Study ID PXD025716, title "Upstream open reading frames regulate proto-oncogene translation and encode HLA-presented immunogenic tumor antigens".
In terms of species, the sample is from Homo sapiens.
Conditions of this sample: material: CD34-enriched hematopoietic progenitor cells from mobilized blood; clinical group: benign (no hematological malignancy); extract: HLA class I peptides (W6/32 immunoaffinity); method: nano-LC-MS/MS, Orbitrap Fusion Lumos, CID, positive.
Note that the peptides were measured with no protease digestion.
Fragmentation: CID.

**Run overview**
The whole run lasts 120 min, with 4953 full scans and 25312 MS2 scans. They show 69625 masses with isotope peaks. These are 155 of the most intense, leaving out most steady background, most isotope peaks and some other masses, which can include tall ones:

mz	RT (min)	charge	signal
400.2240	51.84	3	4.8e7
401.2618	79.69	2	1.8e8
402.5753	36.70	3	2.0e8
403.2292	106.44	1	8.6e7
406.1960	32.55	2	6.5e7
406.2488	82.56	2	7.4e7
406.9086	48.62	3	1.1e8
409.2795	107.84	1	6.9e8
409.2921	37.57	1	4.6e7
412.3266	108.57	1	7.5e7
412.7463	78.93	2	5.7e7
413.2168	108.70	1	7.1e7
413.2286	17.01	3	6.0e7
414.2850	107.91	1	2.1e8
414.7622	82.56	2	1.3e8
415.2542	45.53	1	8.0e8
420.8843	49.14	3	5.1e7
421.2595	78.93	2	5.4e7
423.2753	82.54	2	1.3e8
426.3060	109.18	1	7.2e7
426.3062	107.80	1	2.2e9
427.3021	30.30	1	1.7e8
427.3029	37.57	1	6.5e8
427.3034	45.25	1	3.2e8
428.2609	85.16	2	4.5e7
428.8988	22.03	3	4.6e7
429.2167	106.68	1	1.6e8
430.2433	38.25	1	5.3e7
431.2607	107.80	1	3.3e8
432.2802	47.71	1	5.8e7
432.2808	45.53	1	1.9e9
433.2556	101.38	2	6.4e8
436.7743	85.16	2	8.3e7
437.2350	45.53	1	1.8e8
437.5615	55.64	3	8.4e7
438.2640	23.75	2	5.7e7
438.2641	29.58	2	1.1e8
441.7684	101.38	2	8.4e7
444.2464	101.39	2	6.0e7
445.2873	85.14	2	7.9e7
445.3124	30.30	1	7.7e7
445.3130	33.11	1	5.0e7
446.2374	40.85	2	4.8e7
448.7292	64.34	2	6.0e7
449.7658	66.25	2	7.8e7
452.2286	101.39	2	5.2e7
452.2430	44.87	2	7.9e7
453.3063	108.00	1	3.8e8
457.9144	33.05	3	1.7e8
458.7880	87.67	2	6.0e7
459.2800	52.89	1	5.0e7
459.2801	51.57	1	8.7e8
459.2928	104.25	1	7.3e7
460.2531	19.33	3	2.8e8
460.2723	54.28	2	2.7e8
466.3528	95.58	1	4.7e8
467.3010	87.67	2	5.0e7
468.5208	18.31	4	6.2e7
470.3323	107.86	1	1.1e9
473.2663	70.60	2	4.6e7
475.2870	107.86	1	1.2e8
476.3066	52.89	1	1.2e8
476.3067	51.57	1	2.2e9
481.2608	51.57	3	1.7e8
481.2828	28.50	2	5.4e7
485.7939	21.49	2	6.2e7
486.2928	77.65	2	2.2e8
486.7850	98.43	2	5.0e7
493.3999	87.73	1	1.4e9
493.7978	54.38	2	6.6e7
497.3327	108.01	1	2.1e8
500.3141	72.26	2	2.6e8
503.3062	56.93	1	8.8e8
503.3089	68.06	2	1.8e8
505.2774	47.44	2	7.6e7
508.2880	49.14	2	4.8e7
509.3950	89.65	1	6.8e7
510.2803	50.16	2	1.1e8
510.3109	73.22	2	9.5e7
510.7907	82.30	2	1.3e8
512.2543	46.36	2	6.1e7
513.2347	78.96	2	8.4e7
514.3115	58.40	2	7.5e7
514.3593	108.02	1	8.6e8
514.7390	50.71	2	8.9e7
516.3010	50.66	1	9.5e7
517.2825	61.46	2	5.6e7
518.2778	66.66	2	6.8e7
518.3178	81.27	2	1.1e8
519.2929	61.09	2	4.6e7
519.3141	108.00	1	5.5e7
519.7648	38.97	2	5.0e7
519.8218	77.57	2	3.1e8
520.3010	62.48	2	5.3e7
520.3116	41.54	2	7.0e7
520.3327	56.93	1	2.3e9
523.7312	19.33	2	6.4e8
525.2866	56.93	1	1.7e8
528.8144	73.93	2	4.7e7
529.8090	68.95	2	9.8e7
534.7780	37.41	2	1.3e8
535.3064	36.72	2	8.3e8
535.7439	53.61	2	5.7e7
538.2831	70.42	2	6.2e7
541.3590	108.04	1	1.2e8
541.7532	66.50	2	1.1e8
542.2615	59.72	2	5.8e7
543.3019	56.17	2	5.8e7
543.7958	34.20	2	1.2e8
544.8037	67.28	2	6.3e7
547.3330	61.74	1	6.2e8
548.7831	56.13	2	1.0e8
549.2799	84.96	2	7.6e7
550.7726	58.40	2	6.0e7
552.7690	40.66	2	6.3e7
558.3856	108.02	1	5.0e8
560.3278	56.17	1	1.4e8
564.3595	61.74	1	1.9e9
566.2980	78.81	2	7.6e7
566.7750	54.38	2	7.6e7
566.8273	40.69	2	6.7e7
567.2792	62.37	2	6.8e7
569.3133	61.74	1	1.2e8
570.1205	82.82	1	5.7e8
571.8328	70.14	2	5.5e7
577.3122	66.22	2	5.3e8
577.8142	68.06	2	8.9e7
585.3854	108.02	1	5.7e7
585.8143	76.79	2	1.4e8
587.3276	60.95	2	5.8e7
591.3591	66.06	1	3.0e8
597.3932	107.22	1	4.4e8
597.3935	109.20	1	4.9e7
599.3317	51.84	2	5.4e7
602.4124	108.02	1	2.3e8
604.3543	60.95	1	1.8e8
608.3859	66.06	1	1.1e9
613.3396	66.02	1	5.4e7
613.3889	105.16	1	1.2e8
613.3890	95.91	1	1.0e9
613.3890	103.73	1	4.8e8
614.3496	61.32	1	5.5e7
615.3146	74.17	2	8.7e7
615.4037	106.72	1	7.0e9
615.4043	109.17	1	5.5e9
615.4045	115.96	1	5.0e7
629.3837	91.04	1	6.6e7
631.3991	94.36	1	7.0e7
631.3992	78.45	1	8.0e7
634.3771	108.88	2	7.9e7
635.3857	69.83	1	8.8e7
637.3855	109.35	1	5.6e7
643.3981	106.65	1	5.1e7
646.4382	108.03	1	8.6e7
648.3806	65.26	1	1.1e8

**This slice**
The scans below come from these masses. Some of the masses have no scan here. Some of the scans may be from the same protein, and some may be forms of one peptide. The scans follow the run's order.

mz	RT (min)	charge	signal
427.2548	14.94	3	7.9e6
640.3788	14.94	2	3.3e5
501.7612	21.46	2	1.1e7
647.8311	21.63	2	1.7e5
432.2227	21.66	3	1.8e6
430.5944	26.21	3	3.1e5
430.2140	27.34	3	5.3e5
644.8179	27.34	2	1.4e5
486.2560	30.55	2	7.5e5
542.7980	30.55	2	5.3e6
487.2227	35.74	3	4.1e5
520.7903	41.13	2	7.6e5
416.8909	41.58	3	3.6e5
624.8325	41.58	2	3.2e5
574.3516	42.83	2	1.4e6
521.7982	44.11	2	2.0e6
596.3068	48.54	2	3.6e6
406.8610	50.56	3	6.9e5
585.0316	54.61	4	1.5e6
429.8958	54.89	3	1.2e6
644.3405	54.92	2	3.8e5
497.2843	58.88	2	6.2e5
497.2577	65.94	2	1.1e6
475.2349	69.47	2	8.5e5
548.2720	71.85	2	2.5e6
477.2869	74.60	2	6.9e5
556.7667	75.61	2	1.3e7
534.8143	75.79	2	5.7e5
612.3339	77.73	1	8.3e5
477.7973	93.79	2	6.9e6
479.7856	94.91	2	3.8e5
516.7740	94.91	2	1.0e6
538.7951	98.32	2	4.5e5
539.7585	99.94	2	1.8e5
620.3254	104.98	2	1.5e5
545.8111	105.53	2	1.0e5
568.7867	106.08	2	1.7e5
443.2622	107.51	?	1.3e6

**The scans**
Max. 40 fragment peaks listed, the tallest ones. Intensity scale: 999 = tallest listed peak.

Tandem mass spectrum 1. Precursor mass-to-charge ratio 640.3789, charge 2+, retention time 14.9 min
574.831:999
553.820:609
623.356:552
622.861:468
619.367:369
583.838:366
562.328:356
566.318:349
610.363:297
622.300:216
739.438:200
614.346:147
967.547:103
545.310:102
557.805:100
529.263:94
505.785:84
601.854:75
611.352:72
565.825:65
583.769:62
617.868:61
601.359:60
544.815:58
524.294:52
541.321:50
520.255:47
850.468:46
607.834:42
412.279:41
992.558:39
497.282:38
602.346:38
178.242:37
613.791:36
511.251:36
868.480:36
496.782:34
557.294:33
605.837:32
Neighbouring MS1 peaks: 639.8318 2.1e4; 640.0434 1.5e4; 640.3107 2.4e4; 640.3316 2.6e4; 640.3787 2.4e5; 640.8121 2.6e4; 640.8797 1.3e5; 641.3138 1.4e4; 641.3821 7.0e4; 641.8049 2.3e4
Top candidate: RRVEKHWRL
Estimated probability: 99%
Protein: Eukaryotic translation initiation factor 2 subunit 3 (EIF2S3, P41091) (or a close relative)
Peak identities: y5 = 739.438; y6 +E = 868.480; y7 +V = 967.547; y8^2+ +R = 562.328; b3 +RRV = 412.279; b4 +E = 541.321; b7 +KHW = 992.558; b7^2+ = 496.782; b8^2+ +R = 574.831; y6-H2O = 850.468; y8-NH3^2+ = 553.820; b4-NH3 = 524.294; b8-H2O^2+ = 565.825; b8-NH3^2+ = 566.318; b7^2+ 13C = 497.282

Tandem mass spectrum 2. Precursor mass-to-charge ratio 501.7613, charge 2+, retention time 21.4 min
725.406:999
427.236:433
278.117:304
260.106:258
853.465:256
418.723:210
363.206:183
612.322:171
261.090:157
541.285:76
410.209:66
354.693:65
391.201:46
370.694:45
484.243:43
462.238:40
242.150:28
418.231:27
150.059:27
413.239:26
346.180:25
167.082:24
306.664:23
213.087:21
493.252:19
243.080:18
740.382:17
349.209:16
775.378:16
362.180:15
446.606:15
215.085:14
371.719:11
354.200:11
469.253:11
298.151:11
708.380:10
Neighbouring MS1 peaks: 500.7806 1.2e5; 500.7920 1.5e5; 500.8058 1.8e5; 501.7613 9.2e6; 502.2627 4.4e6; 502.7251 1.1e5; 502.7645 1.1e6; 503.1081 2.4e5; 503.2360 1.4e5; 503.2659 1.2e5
Top candidate: ARANQAIQM
Estimated probability: 99%
Protein: Talin-1 (TLN1, Q9Y490) (or a close relative)
Peak identities: y1 +M = 150.059; y2 +Q = 278.117; y3 +I = 391.201; y4 +A = 462.238; y7 +ANQ = 775.378; b5 = 541.285; b6 +A = 612.322; b6^2+ = 306.664; b7 +I = 725.406; b7^2+ = 363.206; b8 +Q = 853.465; b8^2+ = 427.236; y2-H2O = 260.106; y2-NH3 = 261.090; b6-NH3^2+ = 298.151; b7-NH3 = 708.380; b7-H2O^2+ = 354.200; b7-NH3^2+ = 354.693; b8-H2O^2+ = 418.231; b8-NH3^2+ = 418.723; parent-NH3^2+ = 493.252; internal-IQ = 242.150

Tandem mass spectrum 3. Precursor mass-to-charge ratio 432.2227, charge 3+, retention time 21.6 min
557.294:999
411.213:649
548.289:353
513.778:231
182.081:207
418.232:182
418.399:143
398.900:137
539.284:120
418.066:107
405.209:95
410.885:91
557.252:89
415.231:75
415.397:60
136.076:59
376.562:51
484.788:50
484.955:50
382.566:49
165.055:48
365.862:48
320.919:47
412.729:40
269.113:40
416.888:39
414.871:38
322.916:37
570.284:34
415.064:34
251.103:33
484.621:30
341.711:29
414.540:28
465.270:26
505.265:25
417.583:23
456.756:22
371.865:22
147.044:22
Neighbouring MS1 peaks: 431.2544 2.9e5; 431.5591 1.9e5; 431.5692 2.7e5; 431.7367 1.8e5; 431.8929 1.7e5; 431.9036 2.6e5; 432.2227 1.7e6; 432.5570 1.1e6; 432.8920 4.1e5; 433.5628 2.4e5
Top candidate: KRFHITENSY
Estimated probability: 90%
Protein: Zinc finger protein 100 (ZNF100, Q8IYN0)
Peak identities: y1 +Y = 182.081; y2 +S = 269.113; b5^2+ = 341.711; b7^2+ +TE = 456.756; b8^2+ +N = 513.778; b9^2+ +S = 557.294; y2-H2O = 251.103; b8-NH3^2+ = 505.265; b9-H2O^2+ = 548.289; immonium Y = 136.076

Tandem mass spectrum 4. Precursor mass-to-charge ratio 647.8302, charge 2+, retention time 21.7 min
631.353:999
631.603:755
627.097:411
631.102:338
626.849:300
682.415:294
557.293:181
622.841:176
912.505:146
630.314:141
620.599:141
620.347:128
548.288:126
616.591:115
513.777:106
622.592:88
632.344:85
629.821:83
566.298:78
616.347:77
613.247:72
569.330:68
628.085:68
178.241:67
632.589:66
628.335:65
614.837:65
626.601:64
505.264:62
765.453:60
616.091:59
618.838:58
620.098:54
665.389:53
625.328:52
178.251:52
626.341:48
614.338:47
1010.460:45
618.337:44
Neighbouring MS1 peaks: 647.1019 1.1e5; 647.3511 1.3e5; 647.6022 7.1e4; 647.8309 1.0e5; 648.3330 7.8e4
Top candidate: KRFHITENSY
Estimated probability: 99%
Protein: Zinc finger protein 100 (ZNF100, Q8IYN0)
Peak identities: y5 = 613.247; y8 +FHI = 1010.460; b4 = 569.330; b5 +I = 682.415; b7 +TE = 912.505; b8^2+ +N = 513.777; b9^2+ +S = 557.293; b5-NH3 = 665.389; b6-H2O = 765.453; b8-NH3^2+ = 505.264; b9-H2O^2+ = 548.288

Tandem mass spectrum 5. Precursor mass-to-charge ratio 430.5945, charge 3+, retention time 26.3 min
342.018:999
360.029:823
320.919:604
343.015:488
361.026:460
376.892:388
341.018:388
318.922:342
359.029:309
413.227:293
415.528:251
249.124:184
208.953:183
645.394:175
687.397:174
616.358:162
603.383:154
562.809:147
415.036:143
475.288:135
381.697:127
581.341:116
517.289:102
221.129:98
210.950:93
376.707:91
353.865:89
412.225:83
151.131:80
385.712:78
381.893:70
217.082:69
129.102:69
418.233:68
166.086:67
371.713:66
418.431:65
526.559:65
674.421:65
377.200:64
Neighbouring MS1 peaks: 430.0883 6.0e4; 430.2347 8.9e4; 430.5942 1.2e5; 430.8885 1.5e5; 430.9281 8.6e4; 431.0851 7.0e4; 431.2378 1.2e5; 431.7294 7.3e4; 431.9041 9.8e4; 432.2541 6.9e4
Top candidate: VRFNVAKSLQK
Estimated probability: 90%
Protein: Serine/threonine-protein phosphatase 2A 65 kDa regulatory subunit A alpha isoform (PPP2R1A, P30153) (or a close relative)
Peak identities: y4 = 475.288; y5 +K = 603.383; y6 +A = 674.421; b4 = 517.289; b5 +V = 616.358; b6 +A = 687.397; y1-H2O = 129.102; parent^2+ = 645.394

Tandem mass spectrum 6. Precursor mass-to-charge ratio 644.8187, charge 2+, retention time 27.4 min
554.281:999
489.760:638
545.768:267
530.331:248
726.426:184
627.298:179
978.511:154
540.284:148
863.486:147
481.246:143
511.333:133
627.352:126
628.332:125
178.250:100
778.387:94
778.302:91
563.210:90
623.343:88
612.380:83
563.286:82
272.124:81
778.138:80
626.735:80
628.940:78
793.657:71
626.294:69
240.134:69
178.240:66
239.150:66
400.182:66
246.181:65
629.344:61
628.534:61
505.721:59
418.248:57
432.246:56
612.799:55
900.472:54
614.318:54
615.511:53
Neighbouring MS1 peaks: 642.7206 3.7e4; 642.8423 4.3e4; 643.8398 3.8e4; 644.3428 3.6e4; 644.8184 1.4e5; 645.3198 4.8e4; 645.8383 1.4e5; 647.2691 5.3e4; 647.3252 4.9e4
Top candidate: ARIGITNHDEY
Estimated probability: 99%
Protein: Talin-1 (TLN1, Q9Y490)
Peak identities: y4 = 563.210; y6 +TN = 778.302; b5 = 511.333; b6 +T = 612.380; b7 +N = 726.426; b8 +H = 863.486; b8^2+ = 432.246; b9 +D = 978.511; b9^2+ = 489.760; b10^2+ +E = 554.281; b9-NH3^2+ = 481.246; b10-NH3^2+ = 545.768

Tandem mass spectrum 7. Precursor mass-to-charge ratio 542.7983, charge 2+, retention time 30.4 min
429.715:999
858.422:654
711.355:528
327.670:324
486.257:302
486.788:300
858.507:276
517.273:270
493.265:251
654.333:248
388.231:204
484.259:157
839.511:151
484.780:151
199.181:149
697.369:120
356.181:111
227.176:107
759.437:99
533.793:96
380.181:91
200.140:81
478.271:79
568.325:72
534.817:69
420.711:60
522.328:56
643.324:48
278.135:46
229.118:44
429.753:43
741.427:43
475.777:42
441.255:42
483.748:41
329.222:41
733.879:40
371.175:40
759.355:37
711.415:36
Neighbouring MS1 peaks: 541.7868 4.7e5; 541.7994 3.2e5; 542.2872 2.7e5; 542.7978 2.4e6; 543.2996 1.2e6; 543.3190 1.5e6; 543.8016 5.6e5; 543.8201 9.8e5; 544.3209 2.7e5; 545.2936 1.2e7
Top candidate: ILFGHENRV
Estimated probability: 99%
Protein: Guanine nucleotide-binding protein subunit beta-5 (GNB5, O14775)
Peak identities: y3 +NRV = 388.231; y4 +E = 517.273; y5 +H = 654.333; y5^2+ = 327.670; y6 +G = 711.355; y6^2+ = 356.181; y7 +F = 858.422; y7^2+ = 429.715; y8^2+ +L = 486.257; b2 +IL = 227.176; b5 +FGH = 568.325; b6 +E = 697.369; b8^2+ +NR = 484.259; y7-H2O^2+ = 420.711; a2 = 199.181; parent-H2O^2+ = 533.793

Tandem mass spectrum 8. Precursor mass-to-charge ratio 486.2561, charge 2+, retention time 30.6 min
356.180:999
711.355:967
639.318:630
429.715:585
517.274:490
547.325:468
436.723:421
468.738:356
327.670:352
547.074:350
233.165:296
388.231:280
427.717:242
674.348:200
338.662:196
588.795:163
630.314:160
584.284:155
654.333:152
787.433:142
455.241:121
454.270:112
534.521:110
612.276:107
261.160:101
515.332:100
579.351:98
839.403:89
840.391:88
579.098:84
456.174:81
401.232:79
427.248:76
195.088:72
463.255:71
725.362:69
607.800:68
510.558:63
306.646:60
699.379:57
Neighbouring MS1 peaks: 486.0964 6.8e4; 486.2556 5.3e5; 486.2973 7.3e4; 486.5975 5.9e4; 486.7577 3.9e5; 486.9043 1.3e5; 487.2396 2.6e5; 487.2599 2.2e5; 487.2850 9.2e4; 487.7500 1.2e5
Compared with scan 7, the neutral mass is about 113.08 Da lighter. Recurring here: scan 7's y3, y4, y5, y5^2+, y6, y6^2+ and y7^2+. Shifted by that mass, divided by the ion's charge: scan 7's b5 to 455.241 (b4 here), b6 to 584.284 (b5 here), b8^2+ to 427.717 (b7^2+ here).
Top candidate: LFGHENRV
Estimated probability: 99%
Protein: Guanine nucleotide-binding protein subunit beta-5 (GNB5, O14775)
Peak identities: y3 +NRV = 388.231; y4 +E = 517.274; y5 +H = 654.333; y5^2+ = 327.670; y6 +G = 711.355; y6^2+ = 356.180; y7^2+ +F = 429.715; b2 +LF = 261.160; b4 +GH = 455.241; b5 +E = 584.284; b7^2+ +NR = 427.717; a2 = 233.165; a4 = 427.248; internal-GH = 195.088

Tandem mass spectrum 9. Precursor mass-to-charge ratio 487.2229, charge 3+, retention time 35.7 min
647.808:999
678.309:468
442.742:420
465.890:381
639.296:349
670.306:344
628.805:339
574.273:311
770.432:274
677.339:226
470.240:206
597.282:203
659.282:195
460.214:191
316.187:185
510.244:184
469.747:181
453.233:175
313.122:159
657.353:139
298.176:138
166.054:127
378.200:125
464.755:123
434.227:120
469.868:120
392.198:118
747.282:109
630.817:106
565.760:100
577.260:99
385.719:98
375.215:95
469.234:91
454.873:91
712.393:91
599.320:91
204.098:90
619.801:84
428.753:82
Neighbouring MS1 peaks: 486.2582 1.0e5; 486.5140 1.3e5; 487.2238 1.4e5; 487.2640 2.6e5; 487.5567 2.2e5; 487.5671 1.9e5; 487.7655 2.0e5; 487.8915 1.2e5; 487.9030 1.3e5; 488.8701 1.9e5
Top candidate: WRYDNQRQFM(+15.99)
Estimated probability: 90%
Protein: Neutrophil collagenase (MMP8, P22894)
Peak identities: y1 +M(+15.99) = 166.054; y2 +F = 313.122; y4 +RQ = 597.282; b7^2+ = 510.244; b8^2+ +Q = 574.273; b9^2+ +F = 647.808; b8-NH3^2+ = 565.760; b9-NH3^2+ = 639.296; parent-CH4SO^3+ = 465.890

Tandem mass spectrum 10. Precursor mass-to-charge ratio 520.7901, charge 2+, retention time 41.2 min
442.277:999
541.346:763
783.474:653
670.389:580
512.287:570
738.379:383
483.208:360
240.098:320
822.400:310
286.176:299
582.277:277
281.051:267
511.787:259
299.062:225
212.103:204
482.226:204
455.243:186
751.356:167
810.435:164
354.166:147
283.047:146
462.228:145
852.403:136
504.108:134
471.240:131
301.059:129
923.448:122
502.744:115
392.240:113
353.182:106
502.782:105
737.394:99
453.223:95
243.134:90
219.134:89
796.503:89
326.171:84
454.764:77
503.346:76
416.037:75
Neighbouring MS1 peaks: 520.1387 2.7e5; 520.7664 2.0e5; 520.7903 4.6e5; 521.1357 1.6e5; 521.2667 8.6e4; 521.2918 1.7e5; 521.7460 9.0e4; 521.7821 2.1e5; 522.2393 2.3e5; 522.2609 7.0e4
Top candidate: QEIEVRPGI
Estimated probability: 99%
Protein: Eukaryotic translation initiation factor 2 subunit 3 (EIF2S3, P41091)
Peak identities: y3 +PGI = 286.176; y4 +R = 442.277; y5 +V = 541.346; y6 +E = 670.389; y7 +I = 783.474; y7^2+ = 392.240; b8^2+ = 455.243; b2-H2O = 240.098; b3-H2O = 353.182; b3-NH3 = 354.166; b4-H2O = 482.226; b4-NH3 = 483.208; b5-NH3 = 582.277; b6-H2O = 737.394; b6-NH3 = 738.379; parent-H2O^2+ = 511.787; internal-EI = 243.134

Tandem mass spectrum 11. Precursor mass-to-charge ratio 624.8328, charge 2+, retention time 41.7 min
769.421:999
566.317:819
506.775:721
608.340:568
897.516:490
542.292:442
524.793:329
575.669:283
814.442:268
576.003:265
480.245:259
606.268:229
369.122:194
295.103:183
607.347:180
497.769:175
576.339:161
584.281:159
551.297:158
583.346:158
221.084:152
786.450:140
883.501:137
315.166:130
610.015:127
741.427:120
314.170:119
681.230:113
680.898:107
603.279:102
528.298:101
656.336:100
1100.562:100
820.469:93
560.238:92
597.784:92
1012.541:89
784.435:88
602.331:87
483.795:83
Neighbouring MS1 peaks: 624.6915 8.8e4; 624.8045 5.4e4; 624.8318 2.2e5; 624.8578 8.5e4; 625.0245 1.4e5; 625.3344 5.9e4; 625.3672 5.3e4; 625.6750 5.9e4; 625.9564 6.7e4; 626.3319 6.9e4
Top candidate: AEVERAIKDAF
Estimated probability: 99%
Protein: Neutrophil collagenase (MMP8, P22894)
Peak identities: y4 = 480.245; y7 +RAI = 820.469; y9^2+ +VE = 524.793; b6 = 656.336; b7 +I = 769.421; b8 +K = 897.516; b9 +D = 1012.541; b9^2+ = 506.775; b10^2+ +A = 542.292; b9-H2O^2+ = 497.769; a7 = 741.427; internal-KDA = 315.166

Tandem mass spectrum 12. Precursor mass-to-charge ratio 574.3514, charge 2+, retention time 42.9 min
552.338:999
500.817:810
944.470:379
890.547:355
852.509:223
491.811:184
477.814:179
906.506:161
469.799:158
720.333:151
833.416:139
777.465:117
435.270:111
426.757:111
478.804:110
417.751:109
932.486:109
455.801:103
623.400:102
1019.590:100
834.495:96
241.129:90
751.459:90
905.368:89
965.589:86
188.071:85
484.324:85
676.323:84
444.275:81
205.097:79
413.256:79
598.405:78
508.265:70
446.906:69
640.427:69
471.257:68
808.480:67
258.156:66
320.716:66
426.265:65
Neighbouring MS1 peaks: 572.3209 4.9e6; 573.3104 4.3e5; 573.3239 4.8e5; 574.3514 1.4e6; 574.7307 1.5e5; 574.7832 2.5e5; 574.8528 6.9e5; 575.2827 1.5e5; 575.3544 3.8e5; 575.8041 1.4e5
Top candidate: TRILRQTLF
Estimated probability: 99%
Protein: Proteasome subunit beta type-10 (PSMB10, P40306)
Peak identities: y6 = 777.465; y7 +I = 890.547; b2 +TR = 258.156; b4 +IL = 484.324; b5 +R = 640.427; b5^2+ = 320.716; b7^2+ +QT = 435.270; b8^2+ +L = 491.811; b2-NH3 = 241.129; b5-NH3 = 623.400; b6-NH3 = 751.459; b7-NH3 = 852.509; b7-H2O^2+ = 426.265; b7-NH3^2+ = 426.757; b8-NH3 = 965.589

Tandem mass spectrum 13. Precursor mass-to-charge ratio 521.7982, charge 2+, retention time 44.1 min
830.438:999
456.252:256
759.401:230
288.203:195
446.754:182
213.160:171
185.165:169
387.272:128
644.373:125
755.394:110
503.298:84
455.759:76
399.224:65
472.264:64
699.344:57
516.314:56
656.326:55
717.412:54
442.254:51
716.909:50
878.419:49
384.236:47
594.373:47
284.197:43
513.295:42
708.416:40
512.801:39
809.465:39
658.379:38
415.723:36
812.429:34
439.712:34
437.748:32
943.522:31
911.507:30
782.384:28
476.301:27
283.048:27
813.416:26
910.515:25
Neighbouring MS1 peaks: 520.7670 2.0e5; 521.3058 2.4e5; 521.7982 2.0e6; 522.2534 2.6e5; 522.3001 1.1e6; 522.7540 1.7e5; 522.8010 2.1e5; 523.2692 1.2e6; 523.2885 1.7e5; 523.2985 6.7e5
Top candidate: VLADQEVRL
Estimated probability: 99%
Protein: Regulator of G-protein signaling 14 (RGS14, O43566)
Peak identities: y2 +RL = 288.203; y3 +V = 387.272; y4 +E = 516.314; y5 +Q = 644.373; y6 +D = 759.401; y7 +A = 830.438; y7^2+ = 415.723; y8 +L = 943.522; y8^2+ = 472.264; b2 +VL = 213.160; b3 +A = 284.197; b4 +D = 399.224; b6 +QE = 656.326; b7 +V = 755.394; b8^2+ +R = 456.252; y7-H2O = 812.429; y7-NH3 = 813.416; a2 = 185.165

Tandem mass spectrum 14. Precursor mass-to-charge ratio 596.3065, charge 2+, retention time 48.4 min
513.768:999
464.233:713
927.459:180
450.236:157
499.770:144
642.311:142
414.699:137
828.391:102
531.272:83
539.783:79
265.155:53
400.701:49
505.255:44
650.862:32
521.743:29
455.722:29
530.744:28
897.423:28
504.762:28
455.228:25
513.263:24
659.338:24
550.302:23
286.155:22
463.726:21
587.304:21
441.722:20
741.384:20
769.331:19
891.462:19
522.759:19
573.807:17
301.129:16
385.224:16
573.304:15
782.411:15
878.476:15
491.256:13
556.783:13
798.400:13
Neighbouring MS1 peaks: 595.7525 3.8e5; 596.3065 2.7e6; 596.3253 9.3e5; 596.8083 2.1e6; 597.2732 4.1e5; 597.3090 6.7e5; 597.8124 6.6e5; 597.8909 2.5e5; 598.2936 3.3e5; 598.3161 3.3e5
Top candidate: GYRQHWVVF
Estimated probability: 99%
Protein: Fermitin family homolog 3 (FERMT3, Q86UX7)
Peak identities: y2 +VF = 265.155; y4 +WV = 550.302; b4 = 505.255; b5 +H = 642.311; b6 +W = 828.391; b6^2+ = 414.699; b7 +V = 927.459; b7^2+ = 464.233; b8^2+ +V = 513.768; y6-NH3 = 798.400; b7-H2O^2+ = 455.228; b7-NH3^2+ = 455.722; b8-H2O^2+ = 504.762; parent-H2O^2+ = 587.304; internal-WV = 286.155; internal-WVV = 385.224

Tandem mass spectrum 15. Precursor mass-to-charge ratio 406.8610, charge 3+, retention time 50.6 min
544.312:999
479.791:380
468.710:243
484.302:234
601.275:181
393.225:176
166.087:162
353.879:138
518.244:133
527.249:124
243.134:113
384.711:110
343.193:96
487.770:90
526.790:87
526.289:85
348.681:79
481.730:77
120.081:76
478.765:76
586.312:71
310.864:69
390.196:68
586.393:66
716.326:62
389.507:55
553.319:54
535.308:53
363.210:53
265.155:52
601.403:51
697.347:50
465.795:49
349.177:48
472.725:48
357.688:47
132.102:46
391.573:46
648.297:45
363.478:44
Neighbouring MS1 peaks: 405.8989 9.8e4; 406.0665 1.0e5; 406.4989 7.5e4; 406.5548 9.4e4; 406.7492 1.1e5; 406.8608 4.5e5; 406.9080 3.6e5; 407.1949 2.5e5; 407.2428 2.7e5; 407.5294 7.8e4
Top candidate: QQEHFFHVF
Estimated probability: 75%
Lower-ranked matches: IEDFTAYGGVF (confidence 10%)
Different peptides fit this precursor.
Protein: Neutrophil collagenase (MMP8, P22894), if the peptide is right
Peak identities for the leading candidate: y1 +F = 166.087; y2 +V = 265.155; y5^2+ +FFH = 348.681; y7^2+ +EH = 481.730; b8^2+ = 527.249; y7-H2O^2+ = 472.725; b7-H2O^2+ = 468.710; b8-H2O^2+ = 518.244; immonium F = 120.081

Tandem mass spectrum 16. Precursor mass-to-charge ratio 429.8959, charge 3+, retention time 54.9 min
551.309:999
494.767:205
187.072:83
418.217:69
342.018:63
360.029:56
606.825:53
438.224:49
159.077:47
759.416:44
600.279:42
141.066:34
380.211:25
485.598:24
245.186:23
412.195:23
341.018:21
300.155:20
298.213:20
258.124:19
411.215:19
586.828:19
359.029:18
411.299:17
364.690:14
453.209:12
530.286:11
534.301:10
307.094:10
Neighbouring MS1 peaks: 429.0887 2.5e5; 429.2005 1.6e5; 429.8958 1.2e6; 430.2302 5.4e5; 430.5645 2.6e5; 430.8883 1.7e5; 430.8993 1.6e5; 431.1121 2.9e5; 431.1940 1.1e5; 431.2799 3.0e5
Top candidate: GEILFFKDRY
Estimated probability: 98%
Protein: Neutrophil collagenase (MMP8, P22894)
Peak identities: y3 +DRY = 453.209; y5^2+ +FK = 364.690; y6^2+ +F = 438.224; y7^2+ +L = 494.767; y8^2+ +I = 551.309; b2 +GE = 187.072; b3 +I = 300.155; y9-H2O^2+ = 606.825; a2 = 159.077

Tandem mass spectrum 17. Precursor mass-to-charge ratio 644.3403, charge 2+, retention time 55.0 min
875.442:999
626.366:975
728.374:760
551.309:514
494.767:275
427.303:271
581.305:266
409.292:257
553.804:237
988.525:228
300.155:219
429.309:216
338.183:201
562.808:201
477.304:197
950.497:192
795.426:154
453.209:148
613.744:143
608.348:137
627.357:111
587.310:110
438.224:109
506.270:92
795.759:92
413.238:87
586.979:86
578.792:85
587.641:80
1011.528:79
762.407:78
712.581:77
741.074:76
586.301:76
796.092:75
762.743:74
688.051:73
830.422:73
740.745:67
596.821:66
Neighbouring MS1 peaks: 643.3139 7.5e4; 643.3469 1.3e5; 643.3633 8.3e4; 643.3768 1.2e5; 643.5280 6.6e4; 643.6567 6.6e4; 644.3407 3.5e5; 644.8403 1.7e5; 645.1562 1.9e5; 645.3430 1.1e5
The same neutral mass as scan 16, in a different charge state and at about the same time. Shared peaks include that scan's b3, y3, y6^2+, y7^2+ and y8^2+.
Top candidate: GEILFFKDRY
Estimated probability: 99%
Protein: Neutrophil collagenase (MMP8, P22894)
Peak identities: y2 +RY = 338.183; y3 +D = 453.209; y4 +K = 581.305; y5 +F = 728.374; y6 +F = 875.442; y6^2+ = 438.224; y7 +L = 988.525; y7^2+ = 494.767; y8^2+ +I = 551.309; b3 +GEI = 300.155; b4 +L = 413.238; b8 = 950.497; b9^2+ +R = 553.804

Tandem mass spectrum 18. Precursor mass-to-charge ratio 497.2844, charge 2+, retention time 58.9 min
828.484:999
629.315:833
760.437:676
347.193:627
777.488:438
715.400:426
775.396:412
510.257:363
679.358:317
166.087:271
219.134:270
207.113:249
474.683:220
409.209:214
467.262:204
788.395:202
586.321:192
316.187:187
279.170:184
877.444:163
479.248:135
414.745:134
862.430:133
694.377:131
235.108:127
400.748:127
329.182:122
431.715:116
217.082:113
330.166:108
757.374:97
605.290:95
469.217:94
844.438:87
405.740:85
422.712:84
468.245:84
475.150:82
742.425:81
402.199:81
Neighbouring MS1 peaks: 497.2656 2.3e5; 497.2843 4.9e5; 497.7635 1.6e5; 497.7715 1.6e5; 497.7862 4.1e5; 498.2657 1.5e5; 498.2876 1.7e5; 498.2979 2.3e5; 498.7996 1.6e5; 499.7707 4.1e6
Top candidate: SEGKSILLF
Estimated probability: 95%
Protein: Bcl-2-like protein 13 (BCL2L13, Q9BXK5)
Peak identities: y1 +F = 166.087; y2 +L = 279.170; y7 = 777.488; b2 +SE = 217.082; b4 +GK = 402.199; b7 +SIL = 715.400; b8 +L = 828.484; b8^2+ = 414.745; b8-H2O^2+ = 405.740

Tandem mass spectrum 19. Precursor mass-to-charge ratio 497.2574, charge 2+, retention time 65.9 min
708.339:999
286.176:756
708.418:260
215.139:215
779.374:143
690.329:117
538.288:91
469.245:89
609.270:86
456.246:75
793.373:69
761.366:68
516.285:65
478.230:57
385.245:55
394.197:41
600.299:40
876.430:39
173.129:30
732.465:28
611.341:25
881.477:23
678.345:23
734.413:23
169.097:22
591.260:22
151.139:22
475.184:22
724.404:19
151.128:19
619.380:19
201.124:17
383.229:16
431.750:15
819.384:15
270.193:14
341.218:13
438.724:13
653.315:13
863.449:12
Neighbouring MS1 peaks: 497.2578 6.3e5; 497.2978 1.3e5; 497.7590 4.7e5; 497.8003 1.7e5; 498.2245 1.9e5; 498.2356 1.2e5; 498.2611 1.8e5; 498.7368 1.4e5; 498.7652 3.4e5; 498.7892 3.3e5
Top candidate: SINYMVAPV
Estimated probability: 99%
Protein: Syntenin-1 (SDCBP, O00560)
Peak identities: y2 +PV = 215.139; y3 +A = 286.176; y4 +V = 385.245; y5 +M = 516.285; b2 +SI = 201.124; b4 +NY = 478.230; b5 +M = 609.270; b6 +V = 708.339; b7 +A = 779.374; b8 +P = 876.430; b5-H2O = 591.260; b6-H2O = 690.329; b7-H2O = 761.366; a2 = 173.129; internal-AP = 169.097

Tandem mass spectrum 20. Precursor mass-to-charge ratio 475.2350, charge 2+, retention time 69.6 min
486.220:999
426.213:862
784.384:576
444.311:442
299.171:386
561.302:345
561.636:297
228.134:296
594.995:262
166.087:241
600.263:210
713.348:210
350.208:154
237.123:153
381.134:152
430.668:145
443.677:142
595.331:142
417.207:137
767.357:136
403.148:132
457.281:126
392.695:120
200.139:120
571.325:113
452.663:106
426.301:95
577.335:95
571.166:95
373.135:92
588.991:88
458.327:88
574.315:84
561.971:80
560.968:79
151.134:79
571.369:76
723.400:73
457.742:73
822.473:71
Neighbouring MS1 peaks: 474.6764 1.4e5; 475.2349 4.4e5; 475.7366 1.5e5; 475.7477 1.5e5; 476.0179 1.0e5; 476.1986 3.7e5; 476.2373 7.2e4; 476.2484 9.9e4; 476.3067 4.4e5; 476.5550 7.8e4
Top candidate: GEADINIAF
Estimated probability: 99%
Protein: Neutrophil collagenase (MMP8, P22894)
Peak identities: y1 +F = 166.087; y2 +A = 237.123; y3 +I = 350.208; y5 +IN = 577.335; b4 = 373.135; b5 +I = 486.220; b6 +N = 600.263; b7 +I = 713.348; b8 +A = 784.384; b8-NH3 = 767.357; internal-NIA = 299.171

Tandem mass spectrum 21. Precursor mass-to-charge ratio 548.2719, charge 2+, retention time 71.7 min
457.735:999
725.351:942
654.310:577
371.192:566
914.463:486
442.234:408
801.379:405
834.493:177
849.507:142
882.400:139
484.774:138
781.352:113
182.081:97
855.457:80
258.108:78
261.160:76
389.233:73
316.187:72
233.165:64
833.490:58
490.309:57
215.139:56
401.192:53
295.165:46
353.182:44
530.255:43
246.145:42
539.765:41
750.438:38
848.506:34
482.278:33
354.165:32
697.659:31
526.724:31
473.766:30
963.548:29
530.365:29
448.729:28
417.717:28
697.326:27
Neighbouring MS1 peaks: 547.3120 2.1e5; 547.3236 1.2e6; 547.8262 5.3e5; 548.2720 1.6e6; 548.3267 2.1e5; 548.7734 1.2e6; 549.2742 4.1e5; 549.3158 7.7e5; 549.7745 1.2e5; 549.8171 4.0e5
Top candidate: QEIPGEFIY
Estimated probability: 99%
Protein: Serine/threonine-protein kinase 17A (STK17A, Q9UEE5)
Peak identities: y1 +Y = 182.081; y2 +I = 295.165; y3 +F = 442.234; y6 +PGE = 725.351; b2 +QE = 258.108; b3 +I = 371.192; b6 +PGE = 654.310; b7 +F = 801.379; b8 +I = 914.463; b3-H2O = 353.182; b3-NH3 = 354.165; internal-FI-CO = 233.165; internal-FI = 261.160

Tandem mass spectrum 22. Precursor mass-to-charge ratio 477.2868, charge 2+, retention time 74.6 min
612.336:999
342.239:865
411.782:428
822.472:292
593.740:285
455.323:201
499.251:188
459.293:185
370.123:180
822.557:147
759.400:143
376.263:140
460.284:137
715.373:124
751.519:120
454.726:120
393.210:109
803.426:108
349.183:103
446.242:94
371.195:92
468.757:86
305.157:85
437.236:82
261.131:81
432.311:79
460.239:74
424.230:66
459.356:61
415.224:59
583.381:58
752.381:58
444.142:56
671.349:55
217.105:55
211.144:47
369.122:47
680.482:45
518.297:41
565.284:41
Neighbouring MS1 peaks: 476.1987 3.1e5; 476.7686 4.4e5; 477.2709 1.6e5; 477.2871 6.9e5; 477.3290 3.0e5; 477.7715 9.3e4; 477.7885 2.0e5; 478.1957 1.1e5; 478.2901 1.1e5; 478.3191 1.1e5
Top candidate: AVAEQIPLL
Estimated probability: 95%
Protein: Talin-1 (TLN1, Q9Y490)
Peak identities: y3 +PLL = 342.239; y4 +I = 455.323; y5 +Q = 583.381; b4 = 371.195; b5 +Q = 499.251; b6 +I = 612.336; b8 +PL = 822.472; internal-IP = 211.144

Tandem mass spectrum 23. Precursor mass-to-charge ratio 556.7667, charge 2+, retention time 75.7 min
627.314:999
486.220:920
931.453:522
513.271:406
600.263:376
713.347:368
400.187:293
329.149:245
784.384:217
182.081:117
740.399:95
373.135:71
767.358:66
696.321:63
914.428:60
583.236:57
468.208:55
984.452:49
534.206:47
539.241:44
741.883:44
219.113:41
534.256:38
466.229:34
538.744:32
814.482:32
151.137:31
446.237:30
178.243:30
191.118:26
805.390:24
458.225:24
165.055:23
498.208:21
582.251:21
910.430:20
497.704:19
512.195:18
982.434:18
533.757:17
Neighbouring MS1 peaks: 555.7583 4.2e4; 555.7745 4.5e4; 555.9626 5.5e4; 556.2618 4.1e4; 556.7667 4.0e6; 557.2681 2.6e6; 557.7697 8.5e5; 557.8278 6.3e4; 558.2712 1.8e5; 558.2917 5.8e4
Relative to scan 20, this peptide measures about 163.06 Da heavier. Recurring here: that scan's b4, b5, b6, b7 and b8. Moved by the same mass: scan 20's y1 to 329.149 (y2 here), y2 to 400.187 (y3 here), y3 to 513.271 (y4 here), y5 to 740.399 (y6 here).
Top candidate: GEADINIAFY
Estimated probability: 99%
Protein: Neutrophil collagenase (MMP8, P22894)
Peak identities: y1 +Y = 182.081; y2 +F = 329.149; y3 +A = 400.187; y4 +I = 513.271; y5 +N = 627.314; y6 +I = 740.399; b4 = 373.135; b5 +I = 486.220; b6 +N = 600.263; b7 +I = 713.347; b8 +A = 784.384; b9 +F = 931.453; b5-H2O = 468.208; b6-H2O = 582.251; b6-NH3 = 583.236; b7-NH3 = 696.321; b8-NH3 = 767.358; b9-NH3 = 914.428; a5 = 458.225; internal-AF-CO = 191.118; internal-AF = 219.113; internal-NIAF = 446.237

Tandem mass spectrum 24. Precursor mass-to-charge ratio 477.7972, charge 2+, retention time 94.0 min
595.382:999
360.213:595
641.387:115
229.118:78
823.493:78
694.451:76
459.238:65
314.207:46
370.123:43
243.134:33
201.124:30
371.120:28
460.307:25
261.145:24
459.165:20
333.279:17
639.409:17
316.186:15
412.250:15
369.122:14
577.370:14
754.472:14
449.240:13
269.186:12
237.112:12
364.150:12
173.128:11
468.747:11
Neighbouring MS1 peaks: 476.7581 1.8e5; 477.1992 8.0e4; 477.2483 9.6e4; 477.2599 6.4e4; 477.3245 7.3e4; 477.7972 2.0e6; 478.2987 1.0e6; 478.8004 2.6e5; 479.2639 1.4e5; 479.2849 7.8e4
Top candidate: SLLPAIVEL
Estimated probability: 99%
Protein: Serine/threonine-protein phosphatase 2A 65 kDa regulatory subunit A alpha isoform (PPP2R1A, P30153) (or a close relative)
Peak identities: y2 +EL = 261.145; y3 +V = 360.213; y6 +PAI = 641.387; y7 +L = 754.472; b2 +SL = 201.124; b3 +L = 314.207; b6 +PAI = 595.382; b7 +V = 694.451; b8 +E = 823.493; y2-H2O = 243.134; b6-H2O = 577.370; a2 = 173.128; internal-VE = 229.118

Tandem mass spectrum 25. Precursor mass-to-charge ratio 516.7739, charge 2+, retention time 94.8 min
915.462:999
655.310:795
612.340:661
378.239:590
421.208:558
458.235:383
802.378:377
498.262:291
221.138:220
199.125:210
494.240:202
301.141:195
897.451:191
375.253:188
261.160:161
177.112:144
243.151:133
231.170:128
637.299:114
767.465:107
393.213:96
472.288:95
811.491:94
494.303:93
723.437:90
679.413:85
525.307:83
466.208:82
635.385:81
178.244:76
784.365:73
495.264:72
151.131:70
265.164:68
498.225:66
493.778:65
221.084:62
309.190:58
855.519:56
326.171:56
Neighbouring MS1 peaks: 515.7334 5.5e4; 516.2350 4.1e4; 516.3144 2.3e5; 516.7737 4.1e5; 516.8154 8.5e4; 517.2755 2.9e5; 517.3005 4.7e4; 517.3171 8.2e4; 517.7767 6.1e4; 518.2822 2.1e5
Top candidate: TYGVSFFLV
Estimated probability: 99%
Protein: Talin-1 (TLN1, Q9Y490) (or a close relative)
Peak identities: y2 +LV = 231.170; y3 +F = 378.239; y4 +F = 525.307; y5 +S = 612.340; b4 = 421.208; b6 +SF = 655.310; b7 +F = 802.378; b8 +L = 915.462; b6-H2O = 637.299; b7-H2O = 784.365; b8-H2O = 897.451; a4 = 393.213; internal-FL = 261.160; internal-SFFL = 495.264

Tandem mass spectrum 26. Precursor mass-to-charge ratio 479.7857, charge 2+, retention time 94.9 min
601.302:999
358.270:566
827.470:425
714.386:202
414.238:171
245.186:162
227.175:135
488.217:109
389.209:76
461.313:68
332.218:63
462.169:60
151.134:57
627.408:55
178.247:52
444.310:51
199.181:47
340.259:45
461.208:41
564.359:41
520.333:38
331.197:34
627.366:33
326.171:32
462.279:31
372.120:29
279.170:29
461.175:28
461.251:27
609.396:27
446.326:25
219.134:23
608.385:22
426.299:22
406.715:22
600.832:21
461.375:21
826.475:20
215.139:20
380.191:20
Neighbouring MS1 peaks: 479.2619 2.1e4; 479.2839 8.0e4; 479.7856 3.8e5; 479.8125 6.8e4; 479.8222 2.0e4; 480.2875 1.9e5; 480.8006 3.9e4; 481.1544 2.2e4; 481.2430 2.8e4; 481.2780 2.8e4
Top candidate: VMDAALLLI
Estimated probability: 98%
Protein: Eukaryotic translation initiation factor 2 subunit 3 (EIF2S3, P41091) (or a close relative)
Peak identities: y2 +LI = 245.186; y3 +L = 358.270; b5 = 488.217; b6 +L = 601.302; b7 +L = 714.386; b8 +L = 827.470; y2-H2O = 227.175; y3-H2O = 340.259

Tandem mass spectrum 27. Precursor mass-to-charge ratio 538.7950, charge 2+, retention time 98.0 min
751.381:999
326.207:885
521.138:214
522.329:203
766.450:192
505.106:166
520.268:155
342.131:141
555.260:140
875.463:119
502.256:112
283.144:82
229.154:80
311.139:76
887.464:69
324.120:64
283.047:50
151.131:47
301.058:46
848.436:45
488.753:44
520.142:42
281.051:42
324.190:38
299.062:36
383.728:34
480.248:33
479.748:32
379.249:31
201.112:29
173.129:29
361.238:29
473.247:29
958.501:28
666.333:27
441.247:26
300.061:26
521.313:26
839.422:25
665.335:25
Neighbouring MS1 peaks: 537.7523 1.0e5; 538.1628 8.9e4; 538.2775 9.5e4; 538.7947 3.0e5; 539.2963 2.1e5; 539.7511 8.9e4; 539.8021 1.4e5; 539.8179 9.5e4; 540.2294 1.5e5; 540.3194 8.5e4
Top candidate: FYPFPVPPL
Estimated probability: 99%
Protein: Double-stranded RNA-binding protein Staufen homolog 1 (STAU1, O95793)
Peak identities: y2 +PL = 229.154; y3 +P = 326.207; y5 +PV = 522.329; y7 +PF = 766.450; b2 +FY = 311.139; b4 +PF = 555.260; b6 +PV = 751.381; b7 +P = 848.436; a2 = 283.144; internal-PFPV = 441.247

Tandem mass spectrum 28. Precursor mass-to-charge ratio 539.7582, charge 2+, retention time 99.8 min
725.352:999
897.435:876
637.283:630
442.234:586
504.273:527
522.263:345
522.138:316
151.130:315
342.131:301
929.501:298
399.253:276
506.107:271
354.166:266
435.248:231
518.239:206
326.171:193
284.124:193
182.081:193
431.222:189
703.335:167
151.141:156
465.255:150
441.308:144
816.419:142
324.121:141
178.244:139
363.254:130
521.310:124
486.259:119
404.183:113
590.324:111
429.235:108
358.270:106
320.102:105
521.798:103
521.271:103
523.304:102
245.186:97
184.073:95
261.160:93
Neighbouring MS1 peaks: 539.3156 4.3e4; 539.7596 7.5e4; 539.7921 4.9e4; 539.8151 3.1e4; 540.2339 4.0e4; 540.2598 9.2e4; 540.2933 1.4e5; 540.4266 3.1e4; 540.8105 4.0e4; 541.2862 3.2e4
Relative to scan 21, the neutral mass is about 17.03 Da lighter. Shared peaks include that scan's y1, y3 and y6. Moved by the same mass: scan 21's b3 to 354.166, b6 to 637.283, b8 to 897.435.
Top candidate: (-17.03)-QEIPGEFIY
Estimated probability: 90%
Protein: Serine/threonine-protein kinase 17A (STK17A, Q9UEE5)
Peak identities: y1 +Y = 182.081; y3 +FI = 442.234; y6 +PGE = 725.352; b3 +(-17.03)-QEI = 354.166; b6 +PGE = 637.283; b8 +FI = 897.435; a3 = 326.171; internal-PGE = 284.124

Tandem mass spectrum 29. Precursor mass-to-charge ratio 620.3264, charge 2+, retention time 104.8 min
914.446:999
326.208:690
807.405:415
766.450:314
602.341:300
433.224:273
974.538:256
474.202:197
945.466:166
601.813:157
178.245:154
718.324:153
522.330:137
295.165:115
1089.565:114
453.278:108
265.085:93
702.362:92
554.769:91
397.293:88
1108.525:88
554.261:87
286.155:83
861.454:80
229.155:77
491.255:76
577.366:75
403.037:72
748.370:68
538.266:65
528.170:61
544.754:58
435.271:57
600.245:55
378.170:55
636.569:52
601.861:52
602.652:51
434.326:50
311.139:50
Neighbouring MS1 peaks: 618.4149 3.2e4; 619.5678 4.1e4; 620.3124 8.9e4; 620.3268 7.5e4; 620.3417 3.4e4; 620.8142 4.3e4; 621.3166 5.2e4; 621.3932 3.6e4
Compared with scan 27, the neutral mass is about 163.06 Da heavier. The peaks in common include scan 27's y2, y3, y5 and y7. Moved by the same mass: that scan's b2 to 474.202 (b3 here), b4 to 718.324 (b5 here), b6 to 914.446 (b7 here).
Top candidate: YFYPFPVPPL
Estimated probability: 99%
Protein: Double-stranded RNA-binding protein Staufen homolog 1 (STAU1, O95793)
Peak identities: y2 +PL = 229.155; y3 +P = 326.208; y5 +PV = 522.330; y7 +PF = 766.450; b2 +YF = 311.139; b3 +Y = 474.202; b5 +PF = 718.324; b7 +PV = 914.446

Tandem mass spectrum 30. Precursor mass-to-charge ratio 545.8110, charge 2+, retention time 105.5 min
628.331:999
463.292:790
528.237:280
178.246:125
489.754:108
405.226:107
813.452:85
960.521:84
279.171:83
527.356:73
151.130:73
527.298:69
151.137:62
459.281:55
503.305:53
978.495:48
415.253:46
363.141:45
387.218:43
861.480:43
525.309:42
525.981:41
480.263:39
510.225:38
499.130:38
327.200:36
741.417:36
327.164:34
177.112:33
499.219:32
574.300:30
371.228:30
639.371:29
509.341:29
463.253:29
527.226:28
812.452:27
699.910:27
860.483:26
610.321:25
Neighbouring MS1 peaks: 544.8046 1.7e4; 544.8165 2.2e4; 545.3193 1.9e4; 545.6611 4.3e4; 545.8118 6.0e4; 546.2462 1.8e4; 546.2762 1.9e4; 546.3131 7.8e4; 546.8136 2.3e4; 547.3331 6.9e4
Top candidate: SEVQAILAFL
Estimated probability: 45%
Lower-ranked matches: PALTSSALAFL (confidence 40%)
Different peptides fit this precursor.
Protein: Fermitin family homolog 3 (FERMT3, Q86UX7), if the peptide is right
Peak identities for the leading candidate: y2 +FL = 279.171; y4 +LA = 463.292; b6 = 628.331; b7 +L = 741.417; b8 +A = 812.452; b6-H2O = 610.321

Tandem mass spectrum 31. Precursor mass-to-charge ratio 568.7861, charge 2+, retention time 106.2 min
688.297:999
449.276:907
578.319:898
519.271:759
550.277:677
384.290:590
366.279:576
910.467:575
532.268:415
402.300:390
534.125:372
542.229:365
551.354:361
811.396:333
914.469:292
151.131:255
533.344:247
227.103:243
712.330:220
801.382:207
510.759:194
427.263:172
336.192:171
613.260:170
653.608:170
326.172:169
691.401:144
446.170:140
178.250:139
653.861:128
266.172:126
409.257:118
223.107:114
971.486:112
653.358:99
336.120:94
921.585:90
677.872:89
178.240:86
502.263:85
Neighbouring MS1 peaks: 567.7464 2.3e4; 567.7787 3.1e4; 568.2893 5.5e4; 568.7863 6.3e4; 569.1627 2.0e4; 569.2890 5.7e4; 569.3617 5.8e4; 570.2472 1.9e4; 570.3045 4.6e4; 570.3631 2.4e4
Top candidate: AENMLEILGF
Estimated probability: 99%
Protein: Double-stranded RNA-binding protein Staufen homolog 1 (STAU1, O95793)
Peak identities: y2 +GF = 223.107; y3 +L = 336.192; y4 +I = 449.276; y5 +E = 578.319; y6 +L = 691.401; b4 = 446.170; b6 +LE = 688.297; b7 +I = 801.382; b8 +L = 914.469; b9 +G = 971.486; b5-NH3 = 542.229

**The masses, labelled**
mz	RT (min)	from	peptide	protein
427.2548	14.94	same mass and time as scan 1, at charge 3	RRVEKHWRL	EIF2S3 (or a close relative)
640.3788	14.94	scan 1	RRVEKHWRL	EIF2S3 (or a close relative)
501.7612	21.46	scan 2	ARANQAIQM	TLN1 (or a close relative)
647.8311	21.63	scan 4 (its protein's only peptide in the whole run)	KRFHITENSY	ZNF100 (rests on one peptide)
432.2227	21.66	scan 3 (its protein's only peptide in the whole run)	KRFHITENSY	ZNF100 (rests on one peptide)
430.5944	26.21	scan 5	VRFNVAKSLQK	PPP2R1A (or a close relative)
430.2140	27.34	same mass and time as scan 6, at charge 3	ARIGITNHDEY	TLN1
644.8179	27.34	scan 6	ARIGITNHDEY	TLN1
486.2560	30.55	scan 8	LFGHENRV	GNB5
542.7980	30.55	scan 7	ILFGHENRV	GNB5
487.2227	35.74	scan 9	WRYDNQRQFM(+15.99)	MMP8
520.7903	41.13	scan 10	QEIEVRPGI	EIF2S3
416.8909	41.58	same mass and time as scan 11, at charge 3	AEVERAIKDAF	MMP8
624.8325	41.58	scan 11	AEVERAIKDAF	MMP8
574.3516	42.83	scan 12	TRILRQTLF	PSMB10
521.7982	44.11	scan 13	VLADQEVRL	RGS14
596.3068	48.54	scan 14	GYRQHWVVF	FERMT3
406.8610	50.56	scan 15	QQEHFFHVF (uncertain)	MMP8, if the peptide is right
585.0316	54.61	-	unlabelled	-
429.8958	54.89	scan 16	GEILFFKDRY	MMP8
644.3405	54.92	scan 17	GEILFFKDRY	MMP8
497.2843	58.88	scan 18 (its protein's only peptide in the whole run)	SEGKSILLF	BCL2L13 (rests on one peptide)
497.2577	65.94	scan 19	SINYMVAPV	SDCBP
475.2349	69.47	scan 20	GEADINIAF	MMP8
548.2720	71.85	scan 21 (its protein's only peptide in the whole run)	QEIPGEFIY	STK17A (rests on one peptide)
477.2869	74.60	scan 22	AVAEQIPLL	TLN1
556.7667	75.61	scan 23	GEADINIAFY	MMP8
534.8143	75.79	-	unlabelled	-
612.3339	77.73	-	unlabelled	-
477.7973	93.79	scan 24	SLLPAIVEL	PPP2R1A (or a close relative)
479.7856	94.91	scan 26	VMDAALLLI	EIF2S3 (or a close relative)
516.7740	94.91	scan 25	TYGVSFFLV	TLN1 (or a close relative)
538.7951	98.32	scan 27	FYPFPVPPL	STAU1
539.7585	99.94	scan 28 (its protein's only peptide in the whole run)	(-17.03)-QEIPGEFIY	STK17A (rests on one peptide)
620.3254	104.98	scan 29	YFYPFPVPPL	STAU1
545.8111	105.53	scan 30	SEVQAILAFL (only a guess)	FERMT3, if the peptide is right
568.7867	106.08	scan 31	AENMLEILGF	STAU1
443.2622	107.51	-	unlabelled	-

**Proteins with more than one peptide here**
- Scans 1, 10 and 26: 3 peptides of Eukaryotic translation initiation factor 2 subunit 3 (EIF2S3, P41091). These scans cover residues 151-159, 292-300 and 445-453 of its 472 residues. 2 of the peptides could also come from a close relative.
- Scans 2, 6, 22 and 25: 4 peptides of Talin-1 (TLN1, Q9Y490). These scans cover residues 117-127, 307-315, 958-966 and 1468-1476 of its 2541 residues. 2 of the peptides could also come from a close relative.
- Scans 5 and 24: 2 peptides of Serine/threonine-protein phosphatase 2A 65 kDa regulatory subunit A alpha isoform (PPP2R1A, P30153). These scans cover residues 403-411 and 536-546 of its 589 residues. Each could also come from a close relative.
- Scans 7 and 8: 2 peptides of Guanine nucleotide-binding protein subunit beta-5 (GNB5, O14775). These scans cover residues 362-370 of its 395 residues.
- Scans 9, 11, 16, 17, 20 and 23: 5 peptides of Neutrophil collagenase (MMP8, P22894). These scans cover residues 127-137, 154-163, 293-302 and 396-405 of its 467 residues. Scan 15 may belong here too.
- Scans 27, 29 and 31: 3 peptides of Double-stranded RNA-binding protein Staufen homolog 1 (STAU1, O95793). These scans cover residues 116-125 and 345-354 of its 577 residues.